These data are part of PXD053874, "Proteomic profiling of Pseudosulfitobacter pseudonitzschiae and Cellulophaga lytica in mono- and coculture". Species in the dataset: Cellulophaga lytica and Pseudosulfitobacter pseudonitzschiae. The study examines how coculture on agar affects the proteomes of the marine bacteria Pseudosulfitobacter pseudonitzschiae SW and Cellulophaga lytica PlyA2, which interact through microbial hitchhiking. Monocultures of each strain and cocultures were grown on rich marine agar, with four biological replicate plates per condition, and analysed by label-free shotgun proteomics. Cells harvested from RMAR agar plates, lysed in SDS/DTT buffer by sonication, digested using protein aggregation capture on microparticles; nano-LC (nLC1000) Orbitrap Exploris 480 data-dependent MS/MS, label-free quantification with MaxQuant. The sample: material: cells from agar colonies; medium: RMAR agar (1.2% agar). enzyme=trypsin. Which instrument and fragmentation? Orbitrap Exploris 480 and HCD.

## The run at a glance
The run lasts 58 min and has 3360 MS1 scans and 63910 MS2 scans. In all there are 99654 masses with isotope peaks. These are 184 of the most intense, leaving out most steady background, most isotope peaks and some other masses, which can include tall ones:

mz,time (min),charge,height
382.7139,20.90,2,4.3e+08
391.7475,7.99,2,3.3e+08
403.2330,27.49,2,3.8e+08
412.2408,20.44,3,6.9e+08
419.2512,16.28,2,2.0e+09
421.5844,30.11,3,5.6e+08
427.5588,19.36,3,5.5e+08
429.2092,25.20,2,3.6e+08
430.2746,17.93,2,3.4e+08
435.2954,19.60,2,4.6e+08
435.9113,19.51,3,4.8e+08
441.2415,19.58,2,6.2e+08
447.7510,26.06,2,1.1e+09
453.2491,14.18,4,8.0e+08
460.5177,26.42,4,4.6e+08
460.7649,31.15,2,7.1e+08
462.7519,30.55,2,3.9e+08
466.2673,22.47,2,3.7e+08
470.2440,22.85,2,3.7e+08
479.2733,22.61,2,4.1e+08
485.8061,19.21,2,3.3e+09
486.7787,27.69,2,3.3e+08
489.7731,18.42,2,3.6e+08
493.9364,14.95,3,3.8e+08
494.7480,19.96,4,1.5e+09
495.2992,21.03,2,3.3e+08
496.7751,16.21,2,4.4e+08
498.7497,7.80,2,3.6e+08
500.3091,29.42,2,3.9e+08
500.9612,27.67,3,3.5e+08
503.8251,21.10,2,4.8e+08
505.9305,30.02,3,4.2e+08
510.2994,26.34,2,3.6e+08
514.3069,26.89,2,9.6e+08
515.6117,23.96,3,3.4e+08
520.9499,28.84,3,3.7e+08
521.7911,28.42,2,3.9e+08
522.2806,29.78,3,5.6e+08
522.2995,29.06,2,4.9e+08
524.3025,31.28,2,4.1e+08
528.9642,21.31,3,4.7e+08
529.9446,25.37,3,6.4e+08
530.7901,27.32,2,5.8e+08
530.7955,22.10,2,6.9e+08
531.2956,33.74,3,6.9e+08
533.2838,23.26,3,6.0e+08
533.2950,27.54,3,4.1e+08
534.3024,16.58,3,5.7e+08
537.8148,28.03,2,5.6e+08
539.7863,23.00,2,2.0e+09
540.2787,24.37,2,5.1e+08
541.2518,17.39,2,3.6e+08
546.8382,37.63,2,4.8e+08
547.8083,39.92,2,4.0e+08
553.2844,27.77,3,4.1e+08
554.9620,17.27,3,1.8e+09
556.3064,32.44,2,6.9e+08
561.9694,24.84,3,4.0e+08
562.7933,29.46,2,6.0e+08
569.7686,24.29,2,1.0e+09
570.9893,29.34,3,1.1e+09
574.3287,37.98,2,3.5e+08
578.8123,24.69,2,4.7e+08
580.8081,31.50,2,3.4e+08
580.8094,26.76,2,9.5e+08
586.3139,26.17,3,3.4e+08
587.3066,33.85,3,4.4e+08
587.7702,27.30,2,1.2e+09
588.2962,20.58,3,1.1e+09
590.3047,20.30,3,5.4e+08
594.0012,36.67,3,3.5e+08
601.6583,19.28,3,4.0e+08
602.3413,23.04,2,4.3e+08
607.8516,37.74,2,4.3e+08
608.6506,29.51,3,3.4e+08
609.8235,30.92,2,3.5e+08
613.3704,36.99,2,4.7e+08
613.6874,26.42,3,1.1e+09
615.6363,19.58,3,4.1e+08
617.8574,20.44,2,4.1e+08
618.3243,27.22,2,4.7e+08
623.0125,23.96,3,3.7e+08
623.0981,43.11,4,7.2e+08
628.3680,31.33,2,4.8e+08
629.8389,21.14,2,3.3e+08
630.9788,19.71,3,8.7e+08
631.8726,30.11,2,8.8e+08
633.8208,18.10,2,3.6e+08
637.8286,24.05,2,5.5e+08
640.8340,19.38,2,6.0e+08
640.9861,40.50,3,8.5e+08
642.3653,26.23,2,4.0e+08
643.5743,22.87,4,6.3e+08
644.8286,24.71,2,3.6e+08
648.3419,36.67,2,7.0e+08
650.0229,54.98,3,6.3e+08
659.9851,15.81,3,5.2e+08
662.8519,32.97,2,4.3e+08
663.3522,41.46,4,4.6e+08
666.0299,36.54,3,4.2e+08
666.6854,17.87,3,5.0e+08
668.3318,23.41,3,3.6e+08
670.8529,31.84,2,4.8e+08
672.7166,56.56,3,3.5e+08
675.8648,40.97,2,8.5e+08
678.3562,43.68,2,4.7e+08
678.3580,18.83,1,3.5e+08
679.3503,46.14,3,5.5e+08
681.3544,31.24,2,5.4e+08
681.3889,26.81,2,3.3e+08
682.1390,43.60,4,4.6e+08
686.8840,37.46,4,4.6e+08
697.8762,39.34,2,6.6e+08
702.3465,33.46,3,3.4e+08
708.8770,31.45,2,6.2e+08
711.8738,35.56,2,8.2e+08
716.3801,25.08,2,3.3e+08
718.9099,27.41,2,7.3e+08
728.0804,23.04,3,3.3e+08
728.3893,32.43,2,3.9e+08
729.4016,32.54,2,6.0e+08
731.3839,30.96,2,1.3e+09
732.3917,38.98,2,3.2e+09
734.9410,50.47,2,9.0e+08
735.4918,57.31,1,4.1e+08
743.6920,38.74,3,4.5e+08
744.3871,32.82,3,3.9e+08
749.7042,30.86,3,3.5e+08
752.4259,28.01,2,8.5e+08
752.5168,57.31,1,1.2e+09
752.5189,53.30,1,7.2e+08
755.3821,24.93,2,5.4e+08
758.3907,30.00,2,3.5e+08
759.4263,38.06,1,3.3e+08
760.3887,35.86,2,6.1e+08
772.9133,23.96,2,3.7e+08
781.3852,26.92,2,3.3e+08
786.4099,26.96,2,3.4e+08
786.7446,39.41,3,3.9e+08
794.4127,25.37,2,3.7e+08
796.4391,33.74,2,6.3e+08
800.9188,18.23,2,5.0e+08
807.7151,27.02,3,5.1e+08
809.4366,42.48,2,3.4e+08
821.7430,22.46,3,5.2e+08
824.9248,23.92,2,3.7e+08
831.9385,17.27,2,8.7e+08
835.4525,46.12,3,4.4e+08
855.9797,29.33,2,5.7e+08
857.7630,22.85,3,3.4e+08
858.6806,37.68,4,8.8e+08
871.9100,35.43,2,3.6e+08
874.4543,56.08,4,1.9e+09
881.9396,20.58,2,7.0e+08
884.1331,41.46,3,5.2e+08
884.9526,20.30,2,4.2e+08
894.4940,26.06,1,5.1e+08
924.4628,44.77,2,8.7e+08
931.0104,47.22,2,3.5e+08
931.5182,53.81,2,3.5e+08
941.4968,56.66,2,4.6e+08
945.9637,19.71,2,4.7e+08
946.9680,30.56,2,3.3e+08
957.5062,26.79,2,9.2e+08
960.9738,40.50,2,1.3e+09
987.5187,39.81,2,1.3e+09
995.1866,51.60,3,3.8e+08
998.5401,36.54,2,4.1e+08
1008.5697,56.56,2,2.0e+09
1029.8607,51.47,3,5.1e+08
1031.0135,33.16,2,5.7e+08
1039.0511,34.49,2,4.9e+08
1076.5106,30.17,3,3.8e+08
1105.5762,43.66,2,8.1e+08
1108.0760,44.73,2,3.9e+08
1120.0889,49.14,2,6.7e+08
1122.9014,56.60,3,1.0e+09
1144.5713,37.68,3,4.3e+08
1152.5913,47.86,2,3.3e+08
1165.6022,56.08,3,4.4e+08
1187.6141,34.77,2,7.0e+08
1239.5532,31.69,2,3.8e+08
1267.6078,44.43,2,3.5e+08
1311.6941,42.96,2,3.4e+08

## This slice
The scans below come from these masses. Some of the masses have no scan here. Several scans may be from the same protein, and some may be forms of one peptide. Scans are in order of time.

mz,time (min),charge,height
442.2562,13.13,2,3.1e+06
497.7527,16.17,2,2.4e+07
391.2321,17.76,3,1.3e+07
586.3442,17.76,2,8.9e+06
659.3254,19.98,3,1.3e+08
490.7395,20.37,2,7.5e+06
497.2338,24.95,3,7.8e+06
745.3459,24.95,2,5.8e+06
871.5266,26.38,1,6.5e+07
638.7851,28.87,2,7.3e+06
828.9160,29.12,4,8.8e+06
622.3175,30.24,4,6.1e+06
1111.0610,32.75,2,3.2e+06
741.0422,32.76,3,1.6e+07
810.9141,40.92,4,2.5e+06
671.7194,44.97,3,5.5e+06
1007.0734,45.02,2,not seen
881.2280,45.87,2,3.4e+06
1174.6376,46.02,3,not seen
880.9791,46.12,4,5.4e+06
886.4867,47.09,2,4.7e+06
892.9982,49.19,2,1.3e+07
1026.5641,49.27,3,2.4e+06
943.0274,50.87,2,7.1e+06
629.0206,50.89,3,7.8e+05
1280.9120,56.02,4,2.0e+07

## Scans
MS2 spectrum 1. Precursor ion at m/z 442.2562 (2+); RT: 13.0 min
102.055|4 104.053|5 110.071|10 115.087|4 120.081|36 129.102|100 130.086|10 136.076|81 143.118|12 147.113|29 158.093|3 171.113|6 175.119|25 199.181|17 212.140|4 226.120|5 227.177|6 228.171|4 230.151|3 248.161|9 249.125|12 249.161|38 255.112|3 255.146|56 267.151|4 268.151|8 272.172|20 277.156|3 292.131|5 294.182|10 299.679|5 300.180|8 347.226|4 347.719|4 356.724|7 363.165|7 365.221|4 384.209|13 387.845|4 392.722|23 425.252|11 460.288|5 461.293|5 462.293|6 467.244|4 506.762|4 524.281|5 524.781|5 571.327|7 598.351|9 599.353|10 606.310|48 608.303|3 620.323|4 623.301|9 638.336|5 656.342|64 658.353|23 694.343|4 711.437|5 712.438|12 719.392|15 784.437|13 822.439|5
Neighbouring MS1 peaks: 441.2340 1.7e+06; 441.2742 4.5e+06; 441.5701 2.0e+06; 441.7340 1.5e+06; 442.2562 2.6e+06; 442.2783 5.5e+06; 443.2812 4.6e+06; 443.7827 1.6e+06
Labelled peaks: 147.113 is y1 +K, 294.182 is y2 +F, 365.221 is y3 +A, 656.342 is y6 +GAY, 784.437 is y7 +K, 392.722 is y7++, 228.171 is b2 +VK, 129.102 is y1-H2O, 130.086 is y1-NH3, 277.156 is y2-NH3, 384.209 is y7-NH3++, 719.392 is b7-H2O, 292.131 is int. GAY, 363.165 is int. GAYA, 120.081 is Imm-F, 136.076 is Imm-Y
Peptide: VKGAYAFK (99%)

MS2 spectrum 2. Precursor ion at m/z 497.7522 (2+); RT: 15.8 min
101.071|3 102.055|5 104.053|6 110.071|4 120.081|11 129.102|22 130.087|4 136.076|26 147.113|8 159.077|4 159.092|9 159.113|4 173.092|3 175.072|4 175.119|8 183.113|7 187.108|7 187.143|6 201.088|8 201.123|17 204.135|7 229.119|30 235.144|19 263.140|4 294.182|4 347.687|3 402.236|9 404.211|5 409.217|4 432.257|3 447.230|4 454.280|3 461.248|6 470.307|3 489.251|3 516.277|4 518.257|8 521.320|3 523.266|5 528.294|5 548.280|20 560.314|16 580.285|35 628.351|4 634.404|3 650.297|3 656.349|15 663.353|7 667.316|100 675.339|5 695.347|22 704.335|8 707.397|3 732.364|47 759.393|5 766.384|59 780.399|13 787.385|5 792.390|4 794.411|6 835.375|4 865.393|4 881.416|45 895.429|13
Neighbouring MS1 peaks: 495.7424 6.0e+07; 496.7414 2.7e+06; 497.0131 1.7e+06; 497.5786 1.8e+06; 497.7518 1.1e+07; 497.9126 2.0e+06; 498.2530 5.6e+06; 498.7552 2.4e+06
Labelled peaks: 175.119 is y1 +R, 432.257 is y4 +LGS, 560.314 is y6 +GA, 675.339 is y7 +D, 732.364 is y8 +G, 895.429 is y9 +Y, 263.140 is b2 +VY, 235.144 is a2, 136.076 is Imm-Y
Peptide: VYGDGALGSR (99%)
Likely interfering peptide: EAVFSTQGR (2+), giving 201.088 is b2, 461.248 is y4, 548.280 is y5, 695.347 is y6, 794.411 is y7

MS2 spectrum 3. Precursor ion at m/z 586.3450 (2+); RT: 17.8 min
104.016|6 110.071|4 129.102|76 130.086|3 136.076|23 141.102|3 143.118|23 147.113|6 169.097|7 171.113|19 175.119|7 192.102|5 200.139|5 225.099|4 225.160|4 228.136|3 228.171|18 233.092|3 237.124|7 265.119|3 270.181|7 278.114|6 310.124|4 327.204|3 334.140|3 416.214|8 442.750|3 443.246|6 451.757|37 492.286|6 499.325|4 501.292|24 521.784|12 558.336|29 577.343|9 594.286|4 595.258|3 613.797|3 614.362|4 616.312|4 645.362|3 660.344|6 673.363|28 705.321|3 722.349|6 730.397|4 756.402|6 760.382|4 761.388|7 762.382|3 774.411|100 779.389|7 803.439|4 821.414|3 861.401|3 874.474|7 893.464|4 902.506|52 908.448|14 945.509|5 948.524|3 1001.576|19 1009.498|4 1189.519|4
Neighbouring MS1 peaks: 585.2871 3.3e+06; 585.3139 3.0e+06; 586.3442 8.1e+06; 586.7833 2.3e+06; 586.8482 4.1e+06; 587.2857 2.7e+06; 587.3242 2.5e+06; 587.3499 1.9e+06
Labelled peaks: 175.119 is y1 +R, 558.336 is y5, 673.363 is y6 +D, 774.411 is y7 +T, 902.506 is y8 +K, 451.757 is y8++, 1001.576 is y9 +V, 501.292 is y9++, 171.113 is b2 +GI, 270.181 is b3 +V, 499.325 is b5 +KT, 756.402 is y7-H2O, 442.750 is y8-H2O++, 443.246 is y8-NH3++, 492.286 is y9-H2O++, 143.118 is a2, 577.343 is p-H2O++, 200.139 is int. LN-CO, 228.136 is int. LN, 228.171 is int. VK, 327.204 is int. LNV
Peptide: GIVKTDGLNVR (99%)
Likely interfering peptide: YTSVQDFQGK (2+), giving 147.113 is y1, 265.119 is b2, 594.286 is y5, 722.349 is y6, 821.414 is y7, 908.448 is y8, 1009.498 is y9

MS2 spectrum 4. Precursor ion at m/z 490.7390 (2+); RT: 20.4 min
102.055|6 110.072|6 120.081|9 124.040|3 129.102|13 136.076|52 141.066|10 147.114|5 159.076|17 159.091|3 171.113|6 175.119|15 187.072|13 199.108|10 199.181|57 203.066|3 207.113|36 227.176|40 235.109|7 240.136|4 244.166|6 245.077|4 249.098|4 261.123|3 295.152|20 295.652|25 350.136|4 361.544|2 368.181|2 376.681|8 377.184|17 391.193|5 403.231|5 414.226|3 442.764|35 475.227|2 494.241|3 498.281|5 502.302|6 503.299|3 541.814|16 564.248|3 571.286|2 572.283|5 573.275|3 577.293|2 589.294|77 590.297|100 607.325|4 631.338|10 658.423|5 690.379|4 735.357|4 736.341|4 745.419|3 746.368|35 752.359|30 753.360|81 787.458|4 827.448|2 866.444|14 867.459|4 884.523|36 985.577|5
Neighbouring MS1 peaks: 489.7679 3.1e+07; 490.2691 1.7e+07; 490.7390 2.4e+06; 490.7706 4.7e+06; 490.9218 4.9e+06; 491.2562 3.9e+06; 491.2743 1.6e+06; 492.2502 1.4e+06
Labelled peaks: 175.119 is y1 +R, 403.231 is y3 +VE, 502.302 is y4 +V, 631.338 is y5 +E, 746.368 is y6 +D, 235.109 is b2 +SF, 350.136 is b3 +D, 207.113 is a2, 102.055 is Imm-E, 120.081 is Imm-F
Peptide: SFDEVVER (90%)

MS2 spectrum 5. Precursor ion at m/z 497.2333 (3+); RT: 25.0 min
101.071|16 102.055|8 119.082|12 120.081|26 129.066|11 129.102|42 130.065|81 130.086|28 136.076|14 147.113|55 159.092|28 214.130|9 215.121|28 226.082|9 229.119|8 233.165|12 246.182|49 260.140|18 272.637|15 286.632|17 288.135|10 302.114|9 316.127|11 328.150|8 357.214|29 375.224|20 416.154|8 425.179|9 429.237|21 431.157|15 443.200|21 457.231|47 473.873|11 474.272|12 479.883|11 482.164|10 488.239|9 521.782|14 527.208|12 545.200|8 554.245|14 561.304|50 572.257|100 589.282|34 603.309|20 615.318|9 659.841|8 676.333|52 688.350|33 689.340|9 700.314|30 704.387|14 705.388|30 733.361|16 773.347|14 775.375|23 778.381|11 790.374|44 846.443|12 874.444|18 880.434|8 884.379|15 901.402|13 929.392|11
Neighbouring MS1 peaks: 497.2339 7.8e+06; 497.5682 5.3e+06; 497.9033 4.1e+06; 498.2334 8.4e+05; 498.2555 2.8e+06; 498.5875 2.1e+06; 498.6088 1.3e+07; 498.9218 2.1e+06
Labelled peaks: 147.113 is y1 +K, 246.182 is y2 +V, 375.224 is y3 +E, 561.304 is y4 +W, 676.333 is y5 +D, 790.374 is y6 +N, 214.130 is b2 +GR, 457.231 is b4 +GW, 229.119 is b4++, 572.257 is b5 +D, 286.632 is b5++, 700.314 is b6 +Q, 929.392 is b8 +ND, 129.102 is y1-H2O, 130.086 is y1-NH3, 357.214 is y3-H2O, 773.347 is y6-NH3, 901.402 is y7-NH3, 554.245 is b5-H2O, 429.237 is a4, 288.135 is int. WE-CO, 302.114 is int. WD, 316.127 is int. WE, 416.154 is int. NDW, 431.157 is int. DWE, 545.200 is int. NDWE, 101.071 is Imm-Q, 102.055 is Imm-E, 159.092 is Imm-W
Peptide: GRGWDQNDWEVK (99%)

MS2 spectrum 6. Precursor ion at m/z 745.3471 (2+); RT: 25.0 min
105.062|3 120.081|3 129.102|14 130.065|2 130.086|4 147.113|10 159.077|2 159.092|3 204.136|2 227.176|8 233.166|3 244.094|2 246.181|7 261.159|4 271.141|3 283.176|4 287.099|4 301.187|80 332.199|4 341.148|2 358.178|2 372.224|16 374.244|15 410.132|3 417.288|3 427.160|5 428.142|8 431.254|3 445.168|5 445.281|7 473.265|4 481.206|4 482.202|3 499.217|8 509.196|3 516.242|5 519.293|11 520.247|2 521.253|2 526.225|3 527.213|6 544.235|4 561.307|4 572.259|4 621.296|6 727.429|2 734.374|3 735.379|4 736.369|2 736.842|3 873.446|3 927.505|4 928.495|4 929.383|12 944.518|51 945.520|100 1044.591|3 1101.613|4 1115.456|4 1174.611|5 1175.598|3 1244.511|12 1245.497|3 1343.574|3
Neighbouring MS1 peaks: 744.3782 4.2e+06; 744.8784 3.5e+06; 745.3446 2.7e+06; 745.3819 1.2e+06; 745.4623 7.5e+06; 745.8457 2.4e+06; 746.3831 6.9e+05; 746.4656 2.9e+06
Same neutral mass as scan 5, in a different charge state and at about the same time. Shared peaks include scan 5's b5, b8, y1, y2 and y4.
Labelled peaks: 147.113 is y1 +K, 246.181 is y2 +V, 561.307 is y4 +WE, 572.259 is b5, 929.383 is b8 +QND, 1115.456 is b9 +W, 1244.511 is b10 +E, 1343.574 is b11 +V, 129.102 is y1-H2O, 130.086 is y1-NH3, 736.842 is p-NH3++, 159.092 is Imm-W
Peptide: GRGWDQNDWEVK (90%)
Likely interfering peptide: SADNGVPLLTSSNGR (2+), giving 159.077 is b2, 445.168 is b5, 520.247 is y5, 544.235 is b6, 621.296 is y6, 734.374 is y7, 944.518 is y9

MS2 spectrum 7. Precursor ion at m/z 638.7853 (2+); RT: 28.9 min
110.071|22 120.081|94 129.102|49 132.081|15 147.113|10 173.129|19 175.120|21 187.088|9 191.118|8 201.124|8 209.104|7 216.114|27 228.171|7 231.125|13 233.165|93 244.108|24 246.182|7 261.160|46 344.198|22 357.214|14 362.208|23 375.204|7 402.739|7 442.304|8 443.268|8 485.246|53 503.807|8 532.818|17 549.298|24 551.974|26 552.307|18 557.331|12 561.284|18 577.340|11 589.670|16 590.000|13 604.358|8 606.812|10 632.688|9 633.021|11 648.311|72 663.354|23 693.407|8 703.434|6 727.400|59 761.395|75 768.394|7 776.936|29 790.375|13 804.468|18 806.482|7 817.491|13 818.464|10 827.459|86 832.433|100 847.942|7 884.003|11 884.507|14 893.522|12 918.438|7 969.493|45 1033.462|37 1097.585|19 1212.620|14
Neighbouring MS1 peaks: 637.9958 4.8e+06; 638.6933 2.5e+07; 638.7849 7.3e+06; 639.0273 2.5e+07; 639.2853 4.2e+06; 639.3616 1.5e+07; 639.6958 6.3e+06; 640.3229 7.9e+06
Against scan 5, the neutral mass is about 213.12 Da lighter. The peaks in common include that scan's y1, y2 and y6. Moved by the same mass: scan 5's b4 to 244.108 (b2 here).
Labelled peaks: 147.113 is y1 +K, 246.182 is y2 +V, 790.375 is y6, 918.438 is y7 +Q, 1033.462 is y8 +D, 244.108 is b2 +GW, 129.102 is y1-H2O, 228.171 is y2-H2O, 357.214 is y3-H2O, 216.114 is a2
Peptide: GWDQNDWEVK (90%)
Likely interfering peptide: FLTVKLDKHAISWAER (3+), giving 175.120 is y1, 261.160 is b2, 362.208 is b3, 561.284 is y4, 648.311 is y5, 761.395 is y6, 832.433 is y7, 969.493 is y8, 1097.585 is y9, 1212.620 is y10

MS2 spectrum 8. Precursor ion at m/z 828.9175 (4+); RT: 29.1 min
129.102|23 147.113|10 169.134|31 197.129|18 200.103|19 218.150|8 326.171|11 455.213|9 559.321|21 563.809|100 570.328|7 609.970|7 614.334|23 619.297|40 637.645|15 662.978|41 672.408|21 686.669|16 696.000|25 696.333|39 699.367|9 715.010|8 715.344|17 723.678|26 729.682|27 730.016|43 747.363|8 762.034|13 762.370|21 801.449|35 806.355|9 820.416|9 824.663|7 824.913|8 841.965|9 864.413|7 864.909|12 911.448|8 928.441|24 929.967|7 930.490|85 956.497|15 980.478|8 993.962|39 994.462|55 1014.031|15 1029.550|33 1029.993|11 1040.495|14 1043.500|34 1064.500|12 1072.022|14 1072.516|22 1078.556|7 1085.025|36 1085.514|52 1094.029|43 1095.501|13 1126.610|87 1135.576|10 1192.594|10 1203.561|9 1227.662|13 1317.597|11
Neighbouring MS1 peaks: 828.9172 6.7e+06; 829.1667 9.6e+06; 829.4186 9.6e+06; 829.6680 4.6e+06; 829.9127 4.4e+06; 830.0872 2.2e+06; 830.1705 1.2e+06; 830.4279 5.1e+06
Labelled peaks: 147.113 is y1 +K, 218.150 is y2 +A, 559.321 is y5 +NNL, 672.408 is y6 +I, 801.449 is y7 +E, 930.490 is y8 +E, 1029.550 is y9 +V, 1126.610 is y10 +P, 563.809 is y10++, 1227.662 is y11 +T, 614.334 is y11++, 200.103 is b3 +GAA, 570.328 is b6 +LKE, 699.367 is b7 +E, 1064.500 is b10 +YSD, 1192.594 is b11 +K, 864.413 is b15++, 928.441 is b17++ +GA, 619.297 is b17+++, 993.962 is b18++ +M, 662.978 is b18+++, 1043.500 is b19++ +V, 696.000 is b19+++, 1094.029 is b20++ +T, 729.682 is b20+++, 762.034 is b21+++ +P, 129.102 is y1-H2O, 1085.025 is b20-H2O++, 1085.514 is b20-NH3++, 824.663 is p-NH3++++, 169.134 is int. PV-CO, 197.129 is int. PV, 326.171 is int. PVE, 455.213 is int. PVEE, 696.333 is b19+++ iso1, 730.016 is b20+++ iso1, 762.370 is b21+++ iso1, 824.913 is p-NH3++++ iso1, 864.909 is b15++ iso1, 994.462 is b18++ iso1
Peptide: GAALKEEYSDKHNHFGAMVTPVEEINNLAK (99%)

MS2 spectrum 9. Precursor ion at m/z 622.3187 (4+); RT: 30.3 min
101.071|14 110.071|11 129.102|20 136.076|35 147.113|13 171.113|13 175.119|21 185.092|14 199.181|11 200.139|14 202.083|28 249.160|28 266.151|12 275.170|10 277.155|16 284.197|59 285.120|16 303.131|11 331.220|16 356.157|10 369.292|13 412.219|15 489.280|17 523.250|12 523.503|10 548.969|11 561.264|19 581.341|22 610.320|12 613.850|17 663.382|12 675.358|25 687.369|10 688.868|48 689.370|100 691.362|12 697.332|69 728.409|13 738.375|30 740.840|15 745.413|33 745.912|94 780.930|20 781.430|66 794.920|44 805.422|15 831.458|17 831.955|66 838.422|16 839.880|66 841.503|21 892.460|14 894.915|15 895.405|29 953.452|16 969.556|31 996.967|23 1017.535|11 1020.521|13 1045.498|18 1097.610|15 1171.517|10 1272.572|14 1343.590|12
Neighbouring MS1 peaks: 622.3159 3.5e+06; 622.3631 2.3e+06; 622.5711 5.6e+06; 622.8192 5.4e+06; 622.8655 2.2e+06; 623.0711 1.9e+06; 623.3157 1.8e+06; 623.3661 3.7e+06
Labelled peaks: 175.119 is y1 +R, 489.280 is y4 +AKD, 675.358 is y5 +W, 838.422 is y6 +Y, 1171.517 is y9 +SDM, 1272.572 is y10 +T, 740.840 is y12++ +HA, 839.880 is y14++ +PT, 953.452 is y16++ +VQ, 996.967 is y17++ +S, 1045.498 is y18++ +P, 697.332 is y18+++, 171.113 is b2 +LG, 284.197 is b3 +I, 894.915 is y15-H2O++, 895.405 is y15-NH3++, 412.219 is int. PSVQ, 610.320 is int. PSVQPT, 101.071 is Imm-Q, 110.071 is Imm-H, 136.076 is Imm-Y
Peptide: LGIIPSVQPTHATSDMYWAKDR (99%)

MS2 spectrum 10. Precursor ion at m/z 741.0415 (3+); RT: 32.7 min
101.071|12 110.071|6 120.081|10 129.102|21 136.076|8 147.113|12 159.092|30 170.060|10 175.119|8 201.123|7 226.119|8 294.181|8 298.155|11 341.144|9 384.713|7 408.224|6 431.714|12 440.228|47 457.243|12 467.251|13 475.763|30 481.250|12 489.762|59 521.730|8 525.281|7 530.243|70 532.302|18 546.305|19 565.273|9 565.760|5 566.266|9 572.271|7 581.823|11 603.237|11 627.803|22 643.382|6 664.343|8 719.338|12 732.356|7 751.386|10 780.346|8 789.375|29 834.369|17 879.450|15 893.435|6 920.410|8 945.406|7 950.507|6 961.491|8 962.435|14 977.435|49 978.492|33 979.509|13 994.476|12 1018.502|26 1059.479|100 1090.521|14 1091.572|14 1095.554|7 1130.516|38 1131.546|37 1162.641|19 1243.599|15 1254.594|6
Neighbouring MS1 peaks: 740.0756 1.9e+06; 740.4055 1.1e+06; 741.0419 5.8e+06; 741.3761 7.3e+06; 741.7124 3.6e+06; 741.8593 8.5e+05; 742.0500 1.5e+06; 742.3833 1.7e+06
Labelled peaks: 147.113 is y1 +K, 294.181 is y2 +F, 457.243 is y3 +Y, 572.271 is y4 +D, 719.338 is y5 +F, 834.369 is y6 +D, 962.435 is y7 +Q, 1059.479 is y8 +P, 530.243 is y8++, 1130.516 is y9 +A, 565.760 is y9++, 1243.599 is y10 +I, 751.386 is b6, 879.450 is b7 +Q, 440.228 is b7++, 489.762 is b8++ +V, 546.305 is b9++ +I, 1162.641 is b10 +A, 581.823 is b10++, 129.102 is y1-H2O, 945.406 is y7-NH3, 521.730 is y8-NH3++, 298.155 is b2-NH3, 525.281 is b4-H2O, 431.714 is b7-NH3++, 961.491 is b8-NH3, 481.250 is b8-NH3++, 226.119 is int. PQ, 341.144 is int. PQD, 603.237 is int. PQDFD, 101.071 is Imm-Q, 110.071 is Imm-H, 120.081 is Imm-F, 136.076 is Imm-Y, 159.092 is Imm-W
Peptide: WKVEHAQVIAPQDFDYFK (99%)

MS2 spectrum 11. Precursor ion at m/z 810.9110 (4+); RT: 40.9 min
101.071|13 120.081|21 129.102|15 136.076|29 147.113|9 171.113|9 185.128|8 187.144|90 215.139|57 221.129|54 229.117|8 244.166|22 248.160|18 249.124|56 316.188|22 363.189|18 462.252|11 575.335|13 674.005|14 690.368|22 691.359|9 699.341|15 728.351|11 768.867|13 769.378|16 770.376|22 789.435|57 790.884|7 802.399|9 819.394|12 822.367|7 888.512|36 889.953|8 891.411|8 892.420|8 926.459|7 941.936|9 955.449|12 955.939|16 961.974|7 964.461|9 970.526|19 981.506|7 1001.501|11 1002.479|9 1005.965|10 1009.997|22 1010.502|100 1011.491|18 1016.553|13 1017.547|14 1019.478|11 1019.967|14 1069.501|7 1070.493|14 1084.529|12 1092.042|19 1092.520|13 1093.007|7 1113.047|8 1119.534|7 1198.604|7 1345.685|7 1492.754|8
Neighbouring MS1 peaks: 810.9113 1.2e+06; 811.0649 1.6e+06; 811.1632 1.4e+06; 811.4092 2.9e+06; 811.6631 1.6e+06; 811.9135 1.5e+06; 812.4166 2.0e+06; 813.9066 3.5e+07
Labelled peaks: 147.113 is y1 +K, 248.160 is y2 +T, 363.189 is y3 +D, 462.252 is y4 +V, 575.335 is y5 +L, 690.368 is y6 +D, 789.435 is y7 +V, 888.512 is y8 +V, 1016.553 is y9 +Q, 215.139 is b2 +TI, 316.188 is b3 +T, 926.459 is b17++, 1113.047 is b20++ +MNQ, 129.102 is y1-H2O, 187.144 is a2, 101.071 is Imm-Q, 120.081 is Imm-F
Peptide: TITPGLIDAHC[+71.0371]HFFGLGMNQQVVDLVDTK (90%)

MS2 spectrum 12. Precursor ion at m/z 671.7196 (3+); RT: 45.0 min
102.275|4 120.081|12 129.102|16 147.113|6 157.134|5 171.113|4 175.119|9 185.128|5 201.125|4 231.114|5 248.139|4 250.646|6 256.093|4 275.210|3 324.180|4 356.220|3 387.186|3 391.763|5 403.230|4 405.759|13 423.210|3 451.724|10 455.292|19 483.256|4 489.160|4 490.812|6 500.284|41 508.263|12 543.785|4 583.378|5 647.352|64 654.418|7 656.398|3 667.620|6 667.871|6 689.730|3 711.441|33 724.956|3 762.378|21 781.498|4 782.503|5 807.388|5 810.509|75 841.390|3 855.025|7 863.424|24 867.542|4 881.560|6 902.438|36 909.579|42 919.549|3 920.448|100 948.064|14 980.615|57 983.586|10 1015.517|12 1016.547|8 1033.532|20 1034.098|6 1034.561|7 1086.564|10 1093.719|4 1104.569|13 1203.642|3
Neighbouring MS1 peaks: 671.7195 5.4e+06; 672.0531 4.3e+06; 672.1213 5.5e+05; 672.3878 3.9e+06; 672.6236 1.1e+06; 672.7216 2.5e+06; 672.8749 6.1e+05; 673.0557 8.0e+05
Labelled peaks: 175.119 is y1 +R, 403.230 is y3 +VE, 500.284 is y4 +P, 250.646 is y4++, 647.352 is y5 +F, 324.180 is y5++, 762.378 is y6 +D, 863.424 is y7 +T, 920.448 is y8 +G, 1033.532 is y9 +L, 1104.569 is y10 +A, 1203.642 is y11 +V, 583.378 is b5, 654.418 is b6 +A, 711.441 is b7 +G, 356.220 is b7++, 810.509 is b8 +V, 405.759 is b8++, 909.579 is b9 +V, 455.292 is b9++, 980.615 is b10 +A, 490.812 is b10++, 483.256 is y4-NH3, 423.210 is y7-H2O++, 902.438 is y8-H2O, 451.724 is y8-H2O++, 1015.517 is y9-H2O, 508.263 is y9-H2O++, 1086.564 is y10-H2O, 543.785 is y10-H2O++, 157.134 is int. IA-CO, 171.113 is int. VA, 185.128 is int. IA, 387.186 is int. LGTD, 120.081 is Imm-F
Peptide: KLLDIAGVVALGTDFPVER (99%)

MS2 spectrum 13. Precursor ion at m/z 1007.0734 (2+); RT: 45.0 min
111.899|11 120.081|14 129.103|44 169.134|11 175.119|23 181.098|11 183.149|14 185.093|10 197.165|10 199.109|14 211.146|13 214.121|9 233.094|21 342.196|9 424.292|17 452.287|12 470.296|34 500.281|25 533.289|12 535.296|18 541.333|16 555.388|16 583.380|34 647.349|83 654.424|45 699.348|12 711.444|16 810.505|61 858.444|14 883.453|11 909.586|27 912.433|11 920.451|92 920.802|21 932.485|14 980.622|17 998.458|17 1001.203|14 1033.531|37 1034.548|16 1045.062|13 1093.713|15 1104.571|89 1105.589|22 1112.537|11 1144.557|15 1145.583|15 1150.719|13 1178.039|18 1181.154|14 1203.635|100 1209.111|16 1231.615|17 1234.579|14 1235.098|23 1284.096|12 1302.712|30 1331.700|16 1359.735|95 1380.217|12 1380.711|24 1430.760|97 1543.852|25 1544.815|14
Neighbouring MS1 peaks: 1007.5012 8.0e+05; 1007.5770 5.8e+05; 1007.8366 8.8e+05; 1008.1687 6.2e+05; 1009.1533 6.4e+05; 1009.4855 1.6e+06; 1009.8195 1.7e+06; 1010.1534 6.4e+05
Same neutral mass as scan 12, in a different charge state and at about the same time. Shared peaks include that scan's b10, y1, y4, y5, y8, y9, y10 and y11.
Labelled peaks: 175.119 is y1 +R, 500.281 is y4 +PVE, 647.349 is y5 +F, 920.451 is y8 +GTD, 1033.531 is y9 +L, 1104.571 is y10 +A, 1203.635 is y11 +V, 1302.712 is y12 +V, 1359.735 is y13 +G, 1430.760 is y14 +A, 1543.852 is y15 +I, 470.296 is b4, 583.380 is b5 +I, 654.424 is b6 +A, 711.444 is b7 +G, 810.505 is b8 +V, 909.586 is b9 +V, 980.622 is b10 +A, 1093.713 is b11 +L, 1150.719 is b12 +G, 452.287 is b4-H2O, 555.388 is a5, 120.081 is Imm-F
Peptide: KLLDIAGVVALGTDFPVER (99%)

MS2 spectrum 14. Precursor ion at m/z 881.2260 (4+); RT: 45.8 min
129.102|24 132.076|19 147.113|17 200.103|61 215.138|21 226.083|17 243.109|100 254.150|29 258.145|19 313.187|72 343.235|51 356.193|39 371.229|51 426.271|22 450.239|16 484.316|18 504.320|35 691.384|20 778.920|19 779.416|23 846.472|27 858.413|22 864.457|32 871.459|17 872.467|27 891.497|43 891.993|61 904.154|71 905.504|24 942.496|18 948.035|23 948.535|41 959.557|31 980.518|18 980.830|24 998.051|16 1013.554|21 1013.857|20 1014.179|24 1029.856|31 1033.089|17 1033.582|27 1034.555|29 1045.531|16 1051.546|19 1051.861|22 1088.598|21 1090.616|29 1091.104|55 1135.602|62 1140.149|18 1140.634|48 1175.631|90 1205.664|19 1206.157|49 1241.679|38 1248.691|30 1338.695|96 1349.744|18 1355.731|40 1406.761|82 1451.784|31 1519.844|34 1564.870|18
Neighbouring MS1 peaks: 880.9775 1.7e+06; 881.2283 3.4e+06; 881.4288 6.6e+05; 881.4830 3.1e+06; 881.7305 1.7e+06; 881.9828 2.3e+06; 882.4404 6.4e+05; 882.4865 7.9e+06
Labelled peaks: 147.113 is y1 +K, 778.920 is y15++, 891.497 is y17++ +PK, 948.035 is y18++ +L, 1033.089 is y20++ +AV, 1090.616 is y21++ +D, 1140.149 is y22++ +V, 1205.664 is y23++ +M, 871.459 is y25+++ +MA, 215.138 is b2 +LT, 371.229 is b4 +GV, 484.316 is b5 +L, 129.102 is y1-H2O, 258.145 is y2-H2O, 1355.731 is y13-NH3, 254.150 is b3-H2O, 343.235 is a4, 779.416 is y15++ iso1, 891.993 is y17++ iso1, 948.535 is y18++ iso1, 1033.582 is y20++ iso1, 1206.157 is y23++ iso1
Peptide: LTGVLVDNPMAMVDAVLPKPSVATQAQALKDAEK picked at isotope +1 (35%); LTGVLVDNPMAMVDAVLPKPSVATQ[Deamidated]AQALKDAEK (25%); LTGVLVDNPMAMVDAVLPKPSVATQAQ[Deamidated]ALKDAEK (25%); other (15%)

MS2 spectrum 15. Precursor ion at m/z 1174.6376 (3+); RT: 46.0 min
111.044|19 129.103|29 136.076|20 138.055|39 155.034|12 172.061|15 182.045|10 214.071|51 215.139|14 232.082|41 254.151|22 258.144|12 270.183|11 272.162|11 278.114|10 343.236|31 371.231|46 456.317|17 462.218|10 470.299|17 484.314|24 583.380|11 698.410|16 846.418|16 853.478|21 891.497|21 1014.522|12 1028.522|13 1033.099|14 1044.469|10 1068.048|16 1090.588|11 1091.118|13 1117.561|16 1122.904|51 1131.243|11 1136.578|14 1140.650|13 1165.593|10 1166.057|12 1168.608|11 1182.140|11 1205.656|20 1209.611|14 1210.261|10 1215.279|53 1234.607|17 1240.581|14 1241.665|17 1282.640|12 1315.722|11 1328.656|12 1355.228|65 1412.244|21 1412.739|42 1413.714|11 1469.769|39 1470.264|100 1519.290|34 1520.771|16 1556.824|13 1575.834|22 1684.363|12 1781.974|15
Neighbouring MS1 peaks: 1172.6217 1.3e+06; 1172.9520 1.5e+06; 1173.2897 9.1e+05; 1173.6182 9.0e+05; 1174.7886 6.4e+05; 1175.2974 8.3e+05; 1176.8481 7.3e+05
Labelled peaks: 462.218 is y4, 1556.824 is y15, 1781.974 is y17 +PK, 891.497 is y17++, 1033.099 is y20++ +AVL, 1090.588 is y21++ +D, 1205.656 is y23++ +MV, 1355.228 is y26++ +PMA, 1412.244 is y27++ +N, 1469.769 is y28++ +D, 1519.290 is y29++ +V, 1575.834 is y30++ +L, 215.139 is b2 +LT, 272.162 is b3 +G, 371.231 is b4 +V, 484.314 is b5 +L, 583.380 is b6 +V, 698.410 is b7 +D, 129.103 is y1-H2O, 258.144 is y2-H2O, 254.151 is b3-H2O, 343.236 is a4, 456.317 is a5, 1168.608 is p-NH3+++, 270.183 is int. GVL, 1412.739 is y27++ iso1, 1470.264 is y28++ iso1
Peptide: LTGVLVDNPMAMVDAVLPKPSVATQAQALKDAEK picked at isotope +1 (90%)

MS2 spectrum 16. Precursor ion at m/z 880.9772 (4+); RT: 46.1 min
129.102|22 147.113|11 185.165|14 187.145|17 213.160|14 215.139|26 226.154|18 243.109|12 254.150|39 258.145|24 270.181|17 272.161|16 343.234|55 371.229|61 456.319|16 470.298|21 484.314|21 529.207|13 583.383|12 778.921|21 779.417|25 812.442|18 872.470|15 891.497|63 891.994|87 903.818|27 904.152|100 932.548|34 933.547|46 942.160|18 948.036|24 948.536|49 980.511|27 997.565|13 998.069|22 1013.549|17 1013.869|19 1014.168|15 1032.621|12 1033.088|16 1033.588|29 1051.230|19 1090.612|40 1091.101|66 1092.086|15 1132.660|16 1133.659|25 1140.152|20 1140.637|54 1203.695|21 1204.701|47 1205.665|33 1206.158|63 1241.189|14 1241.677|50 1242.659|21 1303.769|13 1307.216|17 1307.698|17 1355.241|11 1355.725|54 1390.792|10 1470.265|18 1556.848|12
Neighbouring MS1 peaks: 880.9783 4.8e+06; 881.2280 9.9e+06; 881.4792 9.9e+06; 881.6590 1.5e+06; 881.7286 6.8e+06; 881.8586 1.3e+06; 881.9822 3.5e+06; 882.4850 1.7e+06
Labelled peaks: 147.113 is y1 +K, 1556.848 is y15, 778.921 is y15++, 891.497 is y17++ +PK, 948.036 is y18++ +L, 997.565 is y19++ +V, 1033.088 is y20++ +A, 1090.612 is y21++ +D, 1140.152 is y22++ +V, 1205.665 is y23++ +M, 1241.189 is y24++ +A, 1355.241 is y26++ +PM, 903.818 is y26+++, 215.139 is b2 +LT, 272.161 is b3 +G, 371.229 is b4 +V, 484.314 is b5 +L, 583.383 is b6 +V, 812.442 is b8 +DN, 129.102 is y1-H2O, 258.145 is y2-H2O, 1355.725 is y13-NH3, 254.150 is b3-H2O, 187.145 is a2, 343.234 is a4, 456.319 is a5, 270.181 is int. GVL, 779.417 is y15++ iso1, 891.994 is y17++ iso1, 948.536 is y18++ iso1, 998.069 is y19++ iso1, 1033.588 is y20++ iso1, 1206.158 is y23++ iso1
Peptide: LTGVLVDNPMAMVDAVLPKPSVATQAQALKDAEK (90%)

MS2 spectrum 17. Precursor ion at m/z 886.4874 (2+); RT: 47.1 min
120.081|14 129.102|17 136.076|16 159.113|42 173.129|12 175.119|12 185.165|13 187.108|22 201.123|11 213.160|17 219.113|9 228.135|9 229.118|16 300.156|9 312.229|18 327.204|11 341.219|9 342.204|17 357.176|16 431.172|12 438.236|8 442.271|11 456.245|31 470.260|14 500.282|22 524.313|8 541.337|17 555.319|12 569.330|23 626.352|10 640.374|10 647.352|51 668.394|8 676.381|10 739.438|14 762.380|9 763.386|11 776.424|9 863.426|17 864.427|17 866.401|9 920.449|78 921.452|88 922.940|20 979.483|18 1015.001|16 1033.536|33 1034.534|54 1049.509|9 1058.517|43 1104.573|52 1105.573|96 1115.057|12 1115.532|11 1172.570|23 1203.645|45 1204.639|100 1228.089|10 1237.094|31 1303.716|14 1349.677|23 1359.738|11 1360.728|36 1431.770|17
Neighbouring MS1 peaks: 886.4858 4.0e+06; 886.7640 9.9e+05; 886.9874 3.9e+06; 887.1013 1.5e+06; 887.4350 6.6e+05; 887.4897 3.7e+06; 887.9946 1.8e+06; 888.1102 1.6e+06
Against scan 13, this peptide measures about 241.17 Da lighter. Recurring here: scan 13's y1, y4, y5, y8, y9, y10, y11 and y13. Shifted by that mass: scan 13's b4 to 229.118 (b2 here), b5 to 342.204 (b3 here), b7 to 470.260 (b5 here), b8 to 569.330 (b6 here), b10 to 739.438 (b8 here).
Labelled peaks: 175.119 is y1 +R, 500.282 is y4 +PVE, 647.352 is y5 +F, 762.380 is y6 +D, 863.426 is y7 +T, 920.449 is y8 +G, 1033.536 is y9 +L, 1104.573 is y10 +A, 1203.645 is y11 +V, 1359.738 is y13 +GV, 229.118 is b2 +LD, 342.204 is b3 +I, 470.260 is b5 +AG, 569.330 is b6 +V, 668.394 is b7 +V, 739.438 is b8 +A, 201.123 is a2, 541.337 is a6, 228.135 is int. AGV, 300.156 is int. DIA, 327.204 is int. AGVV, 341.219 is int. IAGV, 357.176 is int. DIAG, 120.081 is Imm-F, 864.427 is y7 iso1, 921.452 is y8 iso1
Peptide: LDIAGVVALGTDFPVER (99%)

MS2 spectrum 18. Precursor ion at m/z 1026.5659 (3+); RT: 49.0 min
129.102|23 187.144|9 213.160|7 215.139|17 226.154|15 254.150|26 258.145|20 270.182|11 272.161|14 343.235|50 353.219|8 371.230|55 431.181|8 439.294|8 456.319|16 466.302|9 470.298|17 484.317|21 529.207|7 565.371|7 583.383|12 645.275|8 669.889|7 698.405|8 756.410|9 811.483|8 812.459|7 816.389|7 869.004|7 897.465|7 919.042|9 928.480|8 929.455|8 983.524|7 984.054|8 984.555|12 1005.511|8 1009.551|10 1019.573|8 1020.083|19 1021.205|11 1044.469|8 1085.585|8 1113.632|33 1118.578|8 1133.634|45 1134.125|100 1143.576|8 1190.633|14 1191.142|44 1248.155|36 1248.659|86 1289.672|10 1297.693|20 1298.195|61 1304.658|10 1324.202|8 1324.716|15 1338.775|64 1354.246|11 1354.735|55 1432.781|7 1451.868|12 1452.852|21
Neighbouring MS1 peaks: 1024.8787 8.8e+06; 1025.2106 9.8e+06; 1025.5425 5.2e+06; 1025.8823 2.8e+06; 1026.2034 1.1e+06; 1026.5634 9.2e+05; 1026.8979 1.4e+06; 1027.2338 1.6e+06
Compared with scan 16, the neutral mass is about 443.20 Da lighter. Recurring here: scan 16's b2, b3, b4, b5, b6 and b8. Shifted by that mass, divided by the ion's charge: that scan's y15 to 1113.632 (y11 here), y17++ to 669.889 (y13++ here), y20++ to 811.483 (y16++ here), y21++ to 869.004 (y17++ here), y23++ to 984.054 (y19++ here).
Labelled peaks: 1113.632 is y11, 1338.775 is y13 +PK, 669.889 is y13++, 1451.868 is y14 +L, 811.483 is y16++ +AV, 869.004 is y17++ +D, 984.054 is y19++ +MV, 1019.573 is y20++ +A, 1133.634 is y22++ +PM, 1190.633 is y23++ +N, 1248.155 is y24++ +D, 1297.693 is y25++ +V, 1354.246 is y26++ +L, 215.139 is b2 +LT, 272.161 is b3 +G, 371.230 is b4 +V, 484.317 is b5 +L, 583.383 is b6 +V, 698.405 is b7 +D, 812.459 is b8 +N, 129.102 is y1-H2O, 254.150 is b3-H2O, 353.219 is b4-H2O, 466.302 is b5-H2O, 565.371 is b6-H2O, 187.144 is a2, 343.235 is a4, 456.319 is a5, 258.145 is int. TGV, 270.182 is int. GVL, 431.181 is int. PMAM, 645.275 is int. PMAMVD, 984.555 is y19++ iso1, 1020.083 is y20++ iso1, 1248.659 is y24++ iso1, 1298.195 is y25++ iso1
Peptide: LTGVLVDNPMAMVDAVLPKPSVATQAQALK (90%)

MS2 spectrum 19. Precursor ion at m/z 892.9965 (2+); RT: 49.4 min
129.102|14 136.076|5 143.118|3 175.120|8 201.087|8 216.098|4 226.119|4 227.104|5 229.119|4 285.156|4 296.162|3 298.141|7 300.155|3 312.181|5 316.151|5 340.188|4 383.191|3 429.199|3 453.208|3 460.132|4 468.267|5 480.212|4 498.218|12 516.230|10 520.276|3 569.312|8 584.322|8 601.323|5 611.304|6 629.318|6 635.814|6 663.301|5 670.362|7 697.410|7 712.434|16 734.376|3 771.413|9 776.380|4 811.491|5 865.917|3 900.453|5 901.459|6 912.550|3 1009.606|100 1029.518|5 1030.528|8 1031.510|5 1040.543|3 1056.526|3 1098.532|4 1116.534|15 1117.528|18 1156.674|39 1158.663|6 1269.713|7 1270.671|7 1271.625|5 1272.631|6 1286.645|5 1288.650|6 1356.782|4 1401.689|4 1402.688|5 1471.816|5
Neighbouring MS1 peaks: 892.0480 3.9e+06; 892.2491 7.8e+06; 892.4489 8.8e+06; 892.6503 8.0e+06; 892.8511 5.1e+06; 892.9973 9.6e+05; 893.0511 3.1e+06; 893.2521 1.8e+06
Labelled peaks: 175.120 is y1 +R, 712.434 is y6, 912.550 is y8 +SI, 1009.606 is y9 +P, 1156.674 is y10 +F, 1356.782 is y12 +SL, 1471.816 is y13 +D, 201.087 is b2 +EA, 429.199 is b4 +LD, 516.230 is b5 +S, 629.318 is b6 +L, 776.380 is b7 +F, 296.162 is b3-H2O, 498.218 is b5-H2O, 611.304 is b6-H2O, 601.323 is a6, 229.119 is int. LD, 298.141 is int. LDS-H2O, 300.155 is int. ALD, 316.151 is int. LDS
Peptide: EALDSLFPSIPVVLER (99%)

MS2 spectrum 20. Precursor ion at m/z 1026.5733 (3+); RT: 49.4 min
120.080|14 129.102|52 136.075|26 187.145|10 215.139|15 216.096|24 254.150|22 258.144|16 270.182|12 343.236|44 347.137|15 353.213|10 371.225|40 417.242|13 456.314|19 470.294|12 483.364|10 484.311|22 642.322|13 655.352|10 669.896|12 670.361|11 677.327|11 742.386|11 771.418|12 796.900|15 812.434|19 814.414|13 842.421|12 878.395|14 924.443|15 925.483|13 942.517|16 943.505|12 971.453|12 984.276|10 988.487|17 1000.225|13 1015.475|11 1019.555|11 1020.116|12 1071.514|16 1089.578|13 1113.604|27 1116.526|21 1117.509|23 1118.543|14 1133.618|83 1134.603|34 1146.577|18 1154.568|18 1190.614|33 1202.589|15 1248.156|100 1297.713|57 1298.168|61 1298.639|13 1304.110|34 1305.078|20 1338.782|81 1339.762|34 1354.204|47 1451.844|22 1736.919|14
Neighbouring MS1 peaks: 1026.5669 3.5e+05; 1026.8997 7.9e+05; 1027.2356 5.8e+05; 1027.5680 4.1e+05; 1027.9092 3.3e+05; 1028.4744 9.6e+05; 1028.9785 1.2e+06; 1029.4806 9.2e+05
Same precursor as scan 18 and at about the same time. The peaks in common include scan 18's b5, y13, y13++, y14, y20++, y22++, y24++ and y25++.
Labelled peaks: 1113.604 is y11, 1338.782 is y13 +PK, 669.896 is y13++, 1451.844 is y14 +L, 1019.555 is y20++, 1133.618 is y22++ +PM, 1248.156 is y24++ +DN, 1297.713 is y25++ +V, 1354.204 is y26++ +L, 215.139 is b2 +LT, 371.225 is b4 +GV, 484.311 is b5 +L, 129.102 is y1-H2O, 254.150 is b3-H2O, 353.213 is b4-H2O, 187.145 is a2, 456.314 is a5, 258.144 is int. TGV, 270.182 is int. GVL
Peptide: LTGVLVDNPMAMVDAVLPKPSVATQAQALK (90%)

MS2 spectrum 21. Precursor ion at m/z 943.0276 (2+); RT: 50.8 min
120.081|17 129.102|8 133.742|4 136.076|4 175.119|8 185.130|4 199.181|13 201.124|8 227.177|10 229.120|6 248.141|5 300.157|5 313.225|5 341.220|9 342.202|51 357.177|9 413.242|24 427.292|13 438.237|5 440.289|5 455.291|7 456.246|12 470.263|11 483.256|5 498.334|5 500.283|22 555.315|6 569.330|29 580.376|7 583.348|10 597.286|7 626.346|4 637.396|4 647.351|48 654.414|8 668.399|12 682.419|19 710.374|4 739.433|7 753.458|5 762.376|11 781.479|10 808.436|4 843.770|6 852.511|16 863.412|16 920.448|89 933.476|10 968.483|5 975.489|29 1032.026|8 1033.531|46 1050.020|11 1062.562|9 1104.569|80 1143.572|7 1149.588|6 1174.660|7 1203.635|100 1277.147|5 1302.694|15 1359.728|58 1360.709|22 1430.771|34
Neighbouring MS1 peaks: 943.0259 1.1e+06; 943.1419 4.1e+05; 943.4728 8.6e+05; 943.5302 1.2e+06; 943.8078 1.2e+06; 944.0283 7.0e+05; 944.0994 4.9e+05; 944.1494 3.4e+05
Against scan 17, this peptide measures about 113.08 Da heavier. Shared peaks include that scan's y5, y6, y7, y8, y9, y10, y11 and y13. Moved by the same mass: that scan's b2 to 342.202 (b3 here), b3 to 455.291 (b4 here), b5 to 583.348 (b6 here), b6 to 682.419 (b7 here), b7 to 781.479 (b8 here).
Labelled peaks: 175.119 is y1 +R, 500.283 is y4 +PVE, 647.351 is y5 +F, 762.376 is y6 +D, 863.412 is y7 +T, 920.448 is y8 +G, 1033.531 is y9 +L, 1104.569 is y10 +A, 1203.635 is y11 +V, 1302.694 is y12 +V, 1359.728 is y13 +G, 1430.771 is y14 +A, 227.177 is b2 +LL, 342.202 is b3 +D, 455.291 is b4 +I, 583.348 is b6 +AG, 682.419 is b7 +V, 781.479 is b8 +V, 852.511 is b9 +A, 483.256 is y4-NH3, 199.181 is a2, 427.292 is a4, 654.414 is a7, 185.130 is int. IA, 201.124 is int. LD-CO, 229.120 is int. LD, 300.157 is int. DIA, 341.220 is int. IAGV, 357.177 is int. DIAG, 413.242 is int. LDIA, 120.081 is Imm-F
Peptide: LLDIAGVVALGTDFPVER (99%)

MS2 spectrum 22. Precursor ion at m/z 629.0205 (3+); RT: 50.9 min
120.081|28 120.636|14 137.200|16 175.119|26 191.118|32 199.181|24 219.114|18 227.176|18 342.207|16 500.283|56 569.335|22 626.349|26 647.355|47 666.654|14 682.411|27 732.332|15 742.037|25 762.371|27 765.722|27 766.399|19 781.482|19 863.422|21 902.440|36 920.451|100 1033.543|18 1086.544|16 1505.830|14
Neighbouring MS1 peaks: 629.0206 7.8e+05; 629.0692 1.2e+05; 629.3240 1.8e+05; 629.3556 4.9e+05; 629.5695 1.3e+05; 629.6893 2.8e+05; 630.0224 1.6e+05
The same neutral mass as scan 21, in a different charge state and at about the same time. Recurring here: that scan's b8, y1, y4, y5, y6, y7, y8 and y9.
Labelled peaks: 175.119 is y1 +R, 500.283 is y4 +PVE, 647.355 is y5 +F, 762.371 is y6 +D, 863.422 is y7 +T, 920.451 is y8 +G, 1033.543 is y9 +L, 227.176 is b2 +LL, 342.207 is b3 +D, 682.411 is b7, 781.482 is b8 +V, 902.440 is y8-H2O, 1086.544 is y10-H2O, 199.181 is a2, 120.081 is Imm-F
Peptide: LLDIAGVVALGTDFPVER (99%)

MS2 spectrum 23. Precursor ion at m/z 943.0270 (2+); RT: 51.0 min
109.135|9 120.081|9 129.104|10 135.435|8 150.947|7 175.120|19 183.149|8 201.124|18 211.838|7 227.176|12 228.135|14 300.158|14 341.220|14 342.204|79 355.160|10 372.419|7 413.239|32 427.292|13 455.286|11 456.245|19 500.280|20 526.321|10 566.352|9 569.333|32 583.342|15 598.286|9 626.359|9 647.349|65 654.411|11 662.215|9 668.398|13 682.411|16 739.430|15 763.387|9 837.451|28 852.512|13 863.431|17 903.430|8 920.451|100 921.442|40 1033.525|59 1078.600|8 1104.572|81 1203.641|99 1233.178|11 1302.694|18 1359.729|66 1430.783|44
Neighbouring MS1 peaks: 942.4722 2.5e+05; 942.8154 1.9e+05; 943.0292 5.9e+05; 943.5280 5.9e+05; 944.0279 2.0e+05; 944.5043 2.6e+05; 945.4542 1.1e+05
Same neutral mass as scan 22, in a different charge state and at about the same time. Recurring here: that scan's b3, b7, y1, y4, y5, y7, y8 and y9.
Labelled peaks: 175.120 is y1 +R, 500.280 is y4 +PVE, 647.349 is y5 +F, 863.431 is y7 +TD, 920.451 is y8 +G, 1033.525 is y9 +L, 1104.572 is y10 +A, 1203.641 is y11 +V, 1302.694 is y12 +V, 1359.729 is y13 +G, 1430.783 is y14 +A, 227.176 is b2 +LL, 342.204 is b3 +D, 455.286 is b4 +I, 526.321 is b5 +A, 583.342 is b6 +G, 682.411 is b7 +V, 852.512 is b9 +VA, 903.430 is y8-NH3, 427.292 is a4, 228.135 is int. AGV, 341.220 is int. IAGV, 413.239 is int. LDIA, 120.081 is Imm-F
Peptide: LLDIAGVVALGTDFPVER (99%)

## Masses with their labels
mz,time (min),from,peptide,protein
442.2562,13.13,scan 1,VKGAYAFK,Amidohydrolase 3 (F0RGB7)
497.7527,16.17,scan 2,VYGDGALGSR,Amidohydrolase 3 (F0RGB7)
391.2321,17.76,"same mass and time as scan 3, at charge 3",GIVKTDGLNVR,Amidohydrolase 3 (F0RGB7)
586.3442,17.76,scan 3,GIVKTDGLNVR,Amidohydrolase 3 (F0RGB7)
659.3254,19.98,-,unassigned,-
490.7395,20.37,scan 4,SFDEVVER,Amidohydrolase 3 (F0RGB7)
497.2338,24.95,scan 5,GRGWDQNDWEVK,Amidohydrolase 3 (F0RGB7)
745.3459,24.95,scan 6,GRGWDQNDWEVK,Amidohydrolase 3 (F0RGB7)
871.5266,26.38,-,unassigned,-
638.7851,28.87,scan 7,GWDQNDWEVK,Amidohydrolase 3 (F0RGB7)
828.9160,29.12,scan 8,GAALKEEYSDKHNHFGAMVTPVEEINNLAK,Amidohydrolase 3 (F0RGB7)
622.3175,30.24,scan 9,LGIIPSVQPTHATSDMYWAKDR,Amidohydrolase 3 (F0RGB7)
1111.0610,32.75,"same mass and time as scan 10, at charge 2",WKVEHAQVIAPQDFDYFK,Amidohydrolase 3 (F0RGB7)
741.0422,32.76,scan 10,WKVEHAQVIAPQDFDYFK,Amidohydrolase 3 (F0RGB7)
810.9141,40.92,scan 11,TITPGLIDAHC[+71.0371]HFFGLGMNQQVVDLVDTK,Amidohydrolase 3 (F0RGB7)
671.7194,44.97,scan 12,KLLDIAGVVALGTDFPVER,Amidohydrolase 3 (F0RGB7)
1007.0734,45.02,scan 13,KLLDIAGVVALGTDFPVER,Amidohydrolase 3 (F0RGB7)
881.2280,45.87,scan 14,LTGVLVDNPMAMVDAVLPKPSVATQAQALKDAEK picked at isotope +1 (uncertain),Amidohydrolase 3 (F0RGB7)
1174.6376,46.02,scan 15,LTGVLVDNPMAMVDAVLPKPSVATQAQALKDAEK picked at isotope +1,Amidohydrolase 3 (F0RGB7)
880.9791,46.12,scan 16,LTGVLVDNPMAMVDAVLPKPSVATQAQALKDAEK,Amidohydrolase 3 (F0RGB7)
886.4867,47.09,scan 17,LDIAGVVALGTDFPVER,Amidohydrolase 3 (F0RGB7)
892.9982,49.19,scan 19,EALDSLFPSIPVVLER,Amidohydrolase 3 (F0RGB7)
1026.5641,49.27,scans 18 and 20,LTGVLVDNPMAMVDAVLPKPSVATQAQALK,Amidohydrolase 3 (F0RGB7)
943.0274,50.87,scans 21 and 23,LLDIAGVVALGTDFPVER,Amidohydrolase 3 (F0RGB7)
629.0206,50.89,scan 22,LLDIAGVVALGTDFPVER,Amidohydrolase 3 (F0RGB7)
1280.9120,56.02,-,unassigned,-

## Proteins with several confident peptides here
- Scans 1, 2, 3, 4, 5, 6, 7, 8, 9, 10, 11, 12, 13, 14, 15, 16, 17, 18, 19, 20, 21, 22 and 23: 16 peptides of Amidohydrolase 3 (Celly_2288, F0RGB7). These scans cover residues 76-112, 127-138, 144-159, 195-228, 282-292, 296-335, 373-412 and 418-444 of its 539 residues.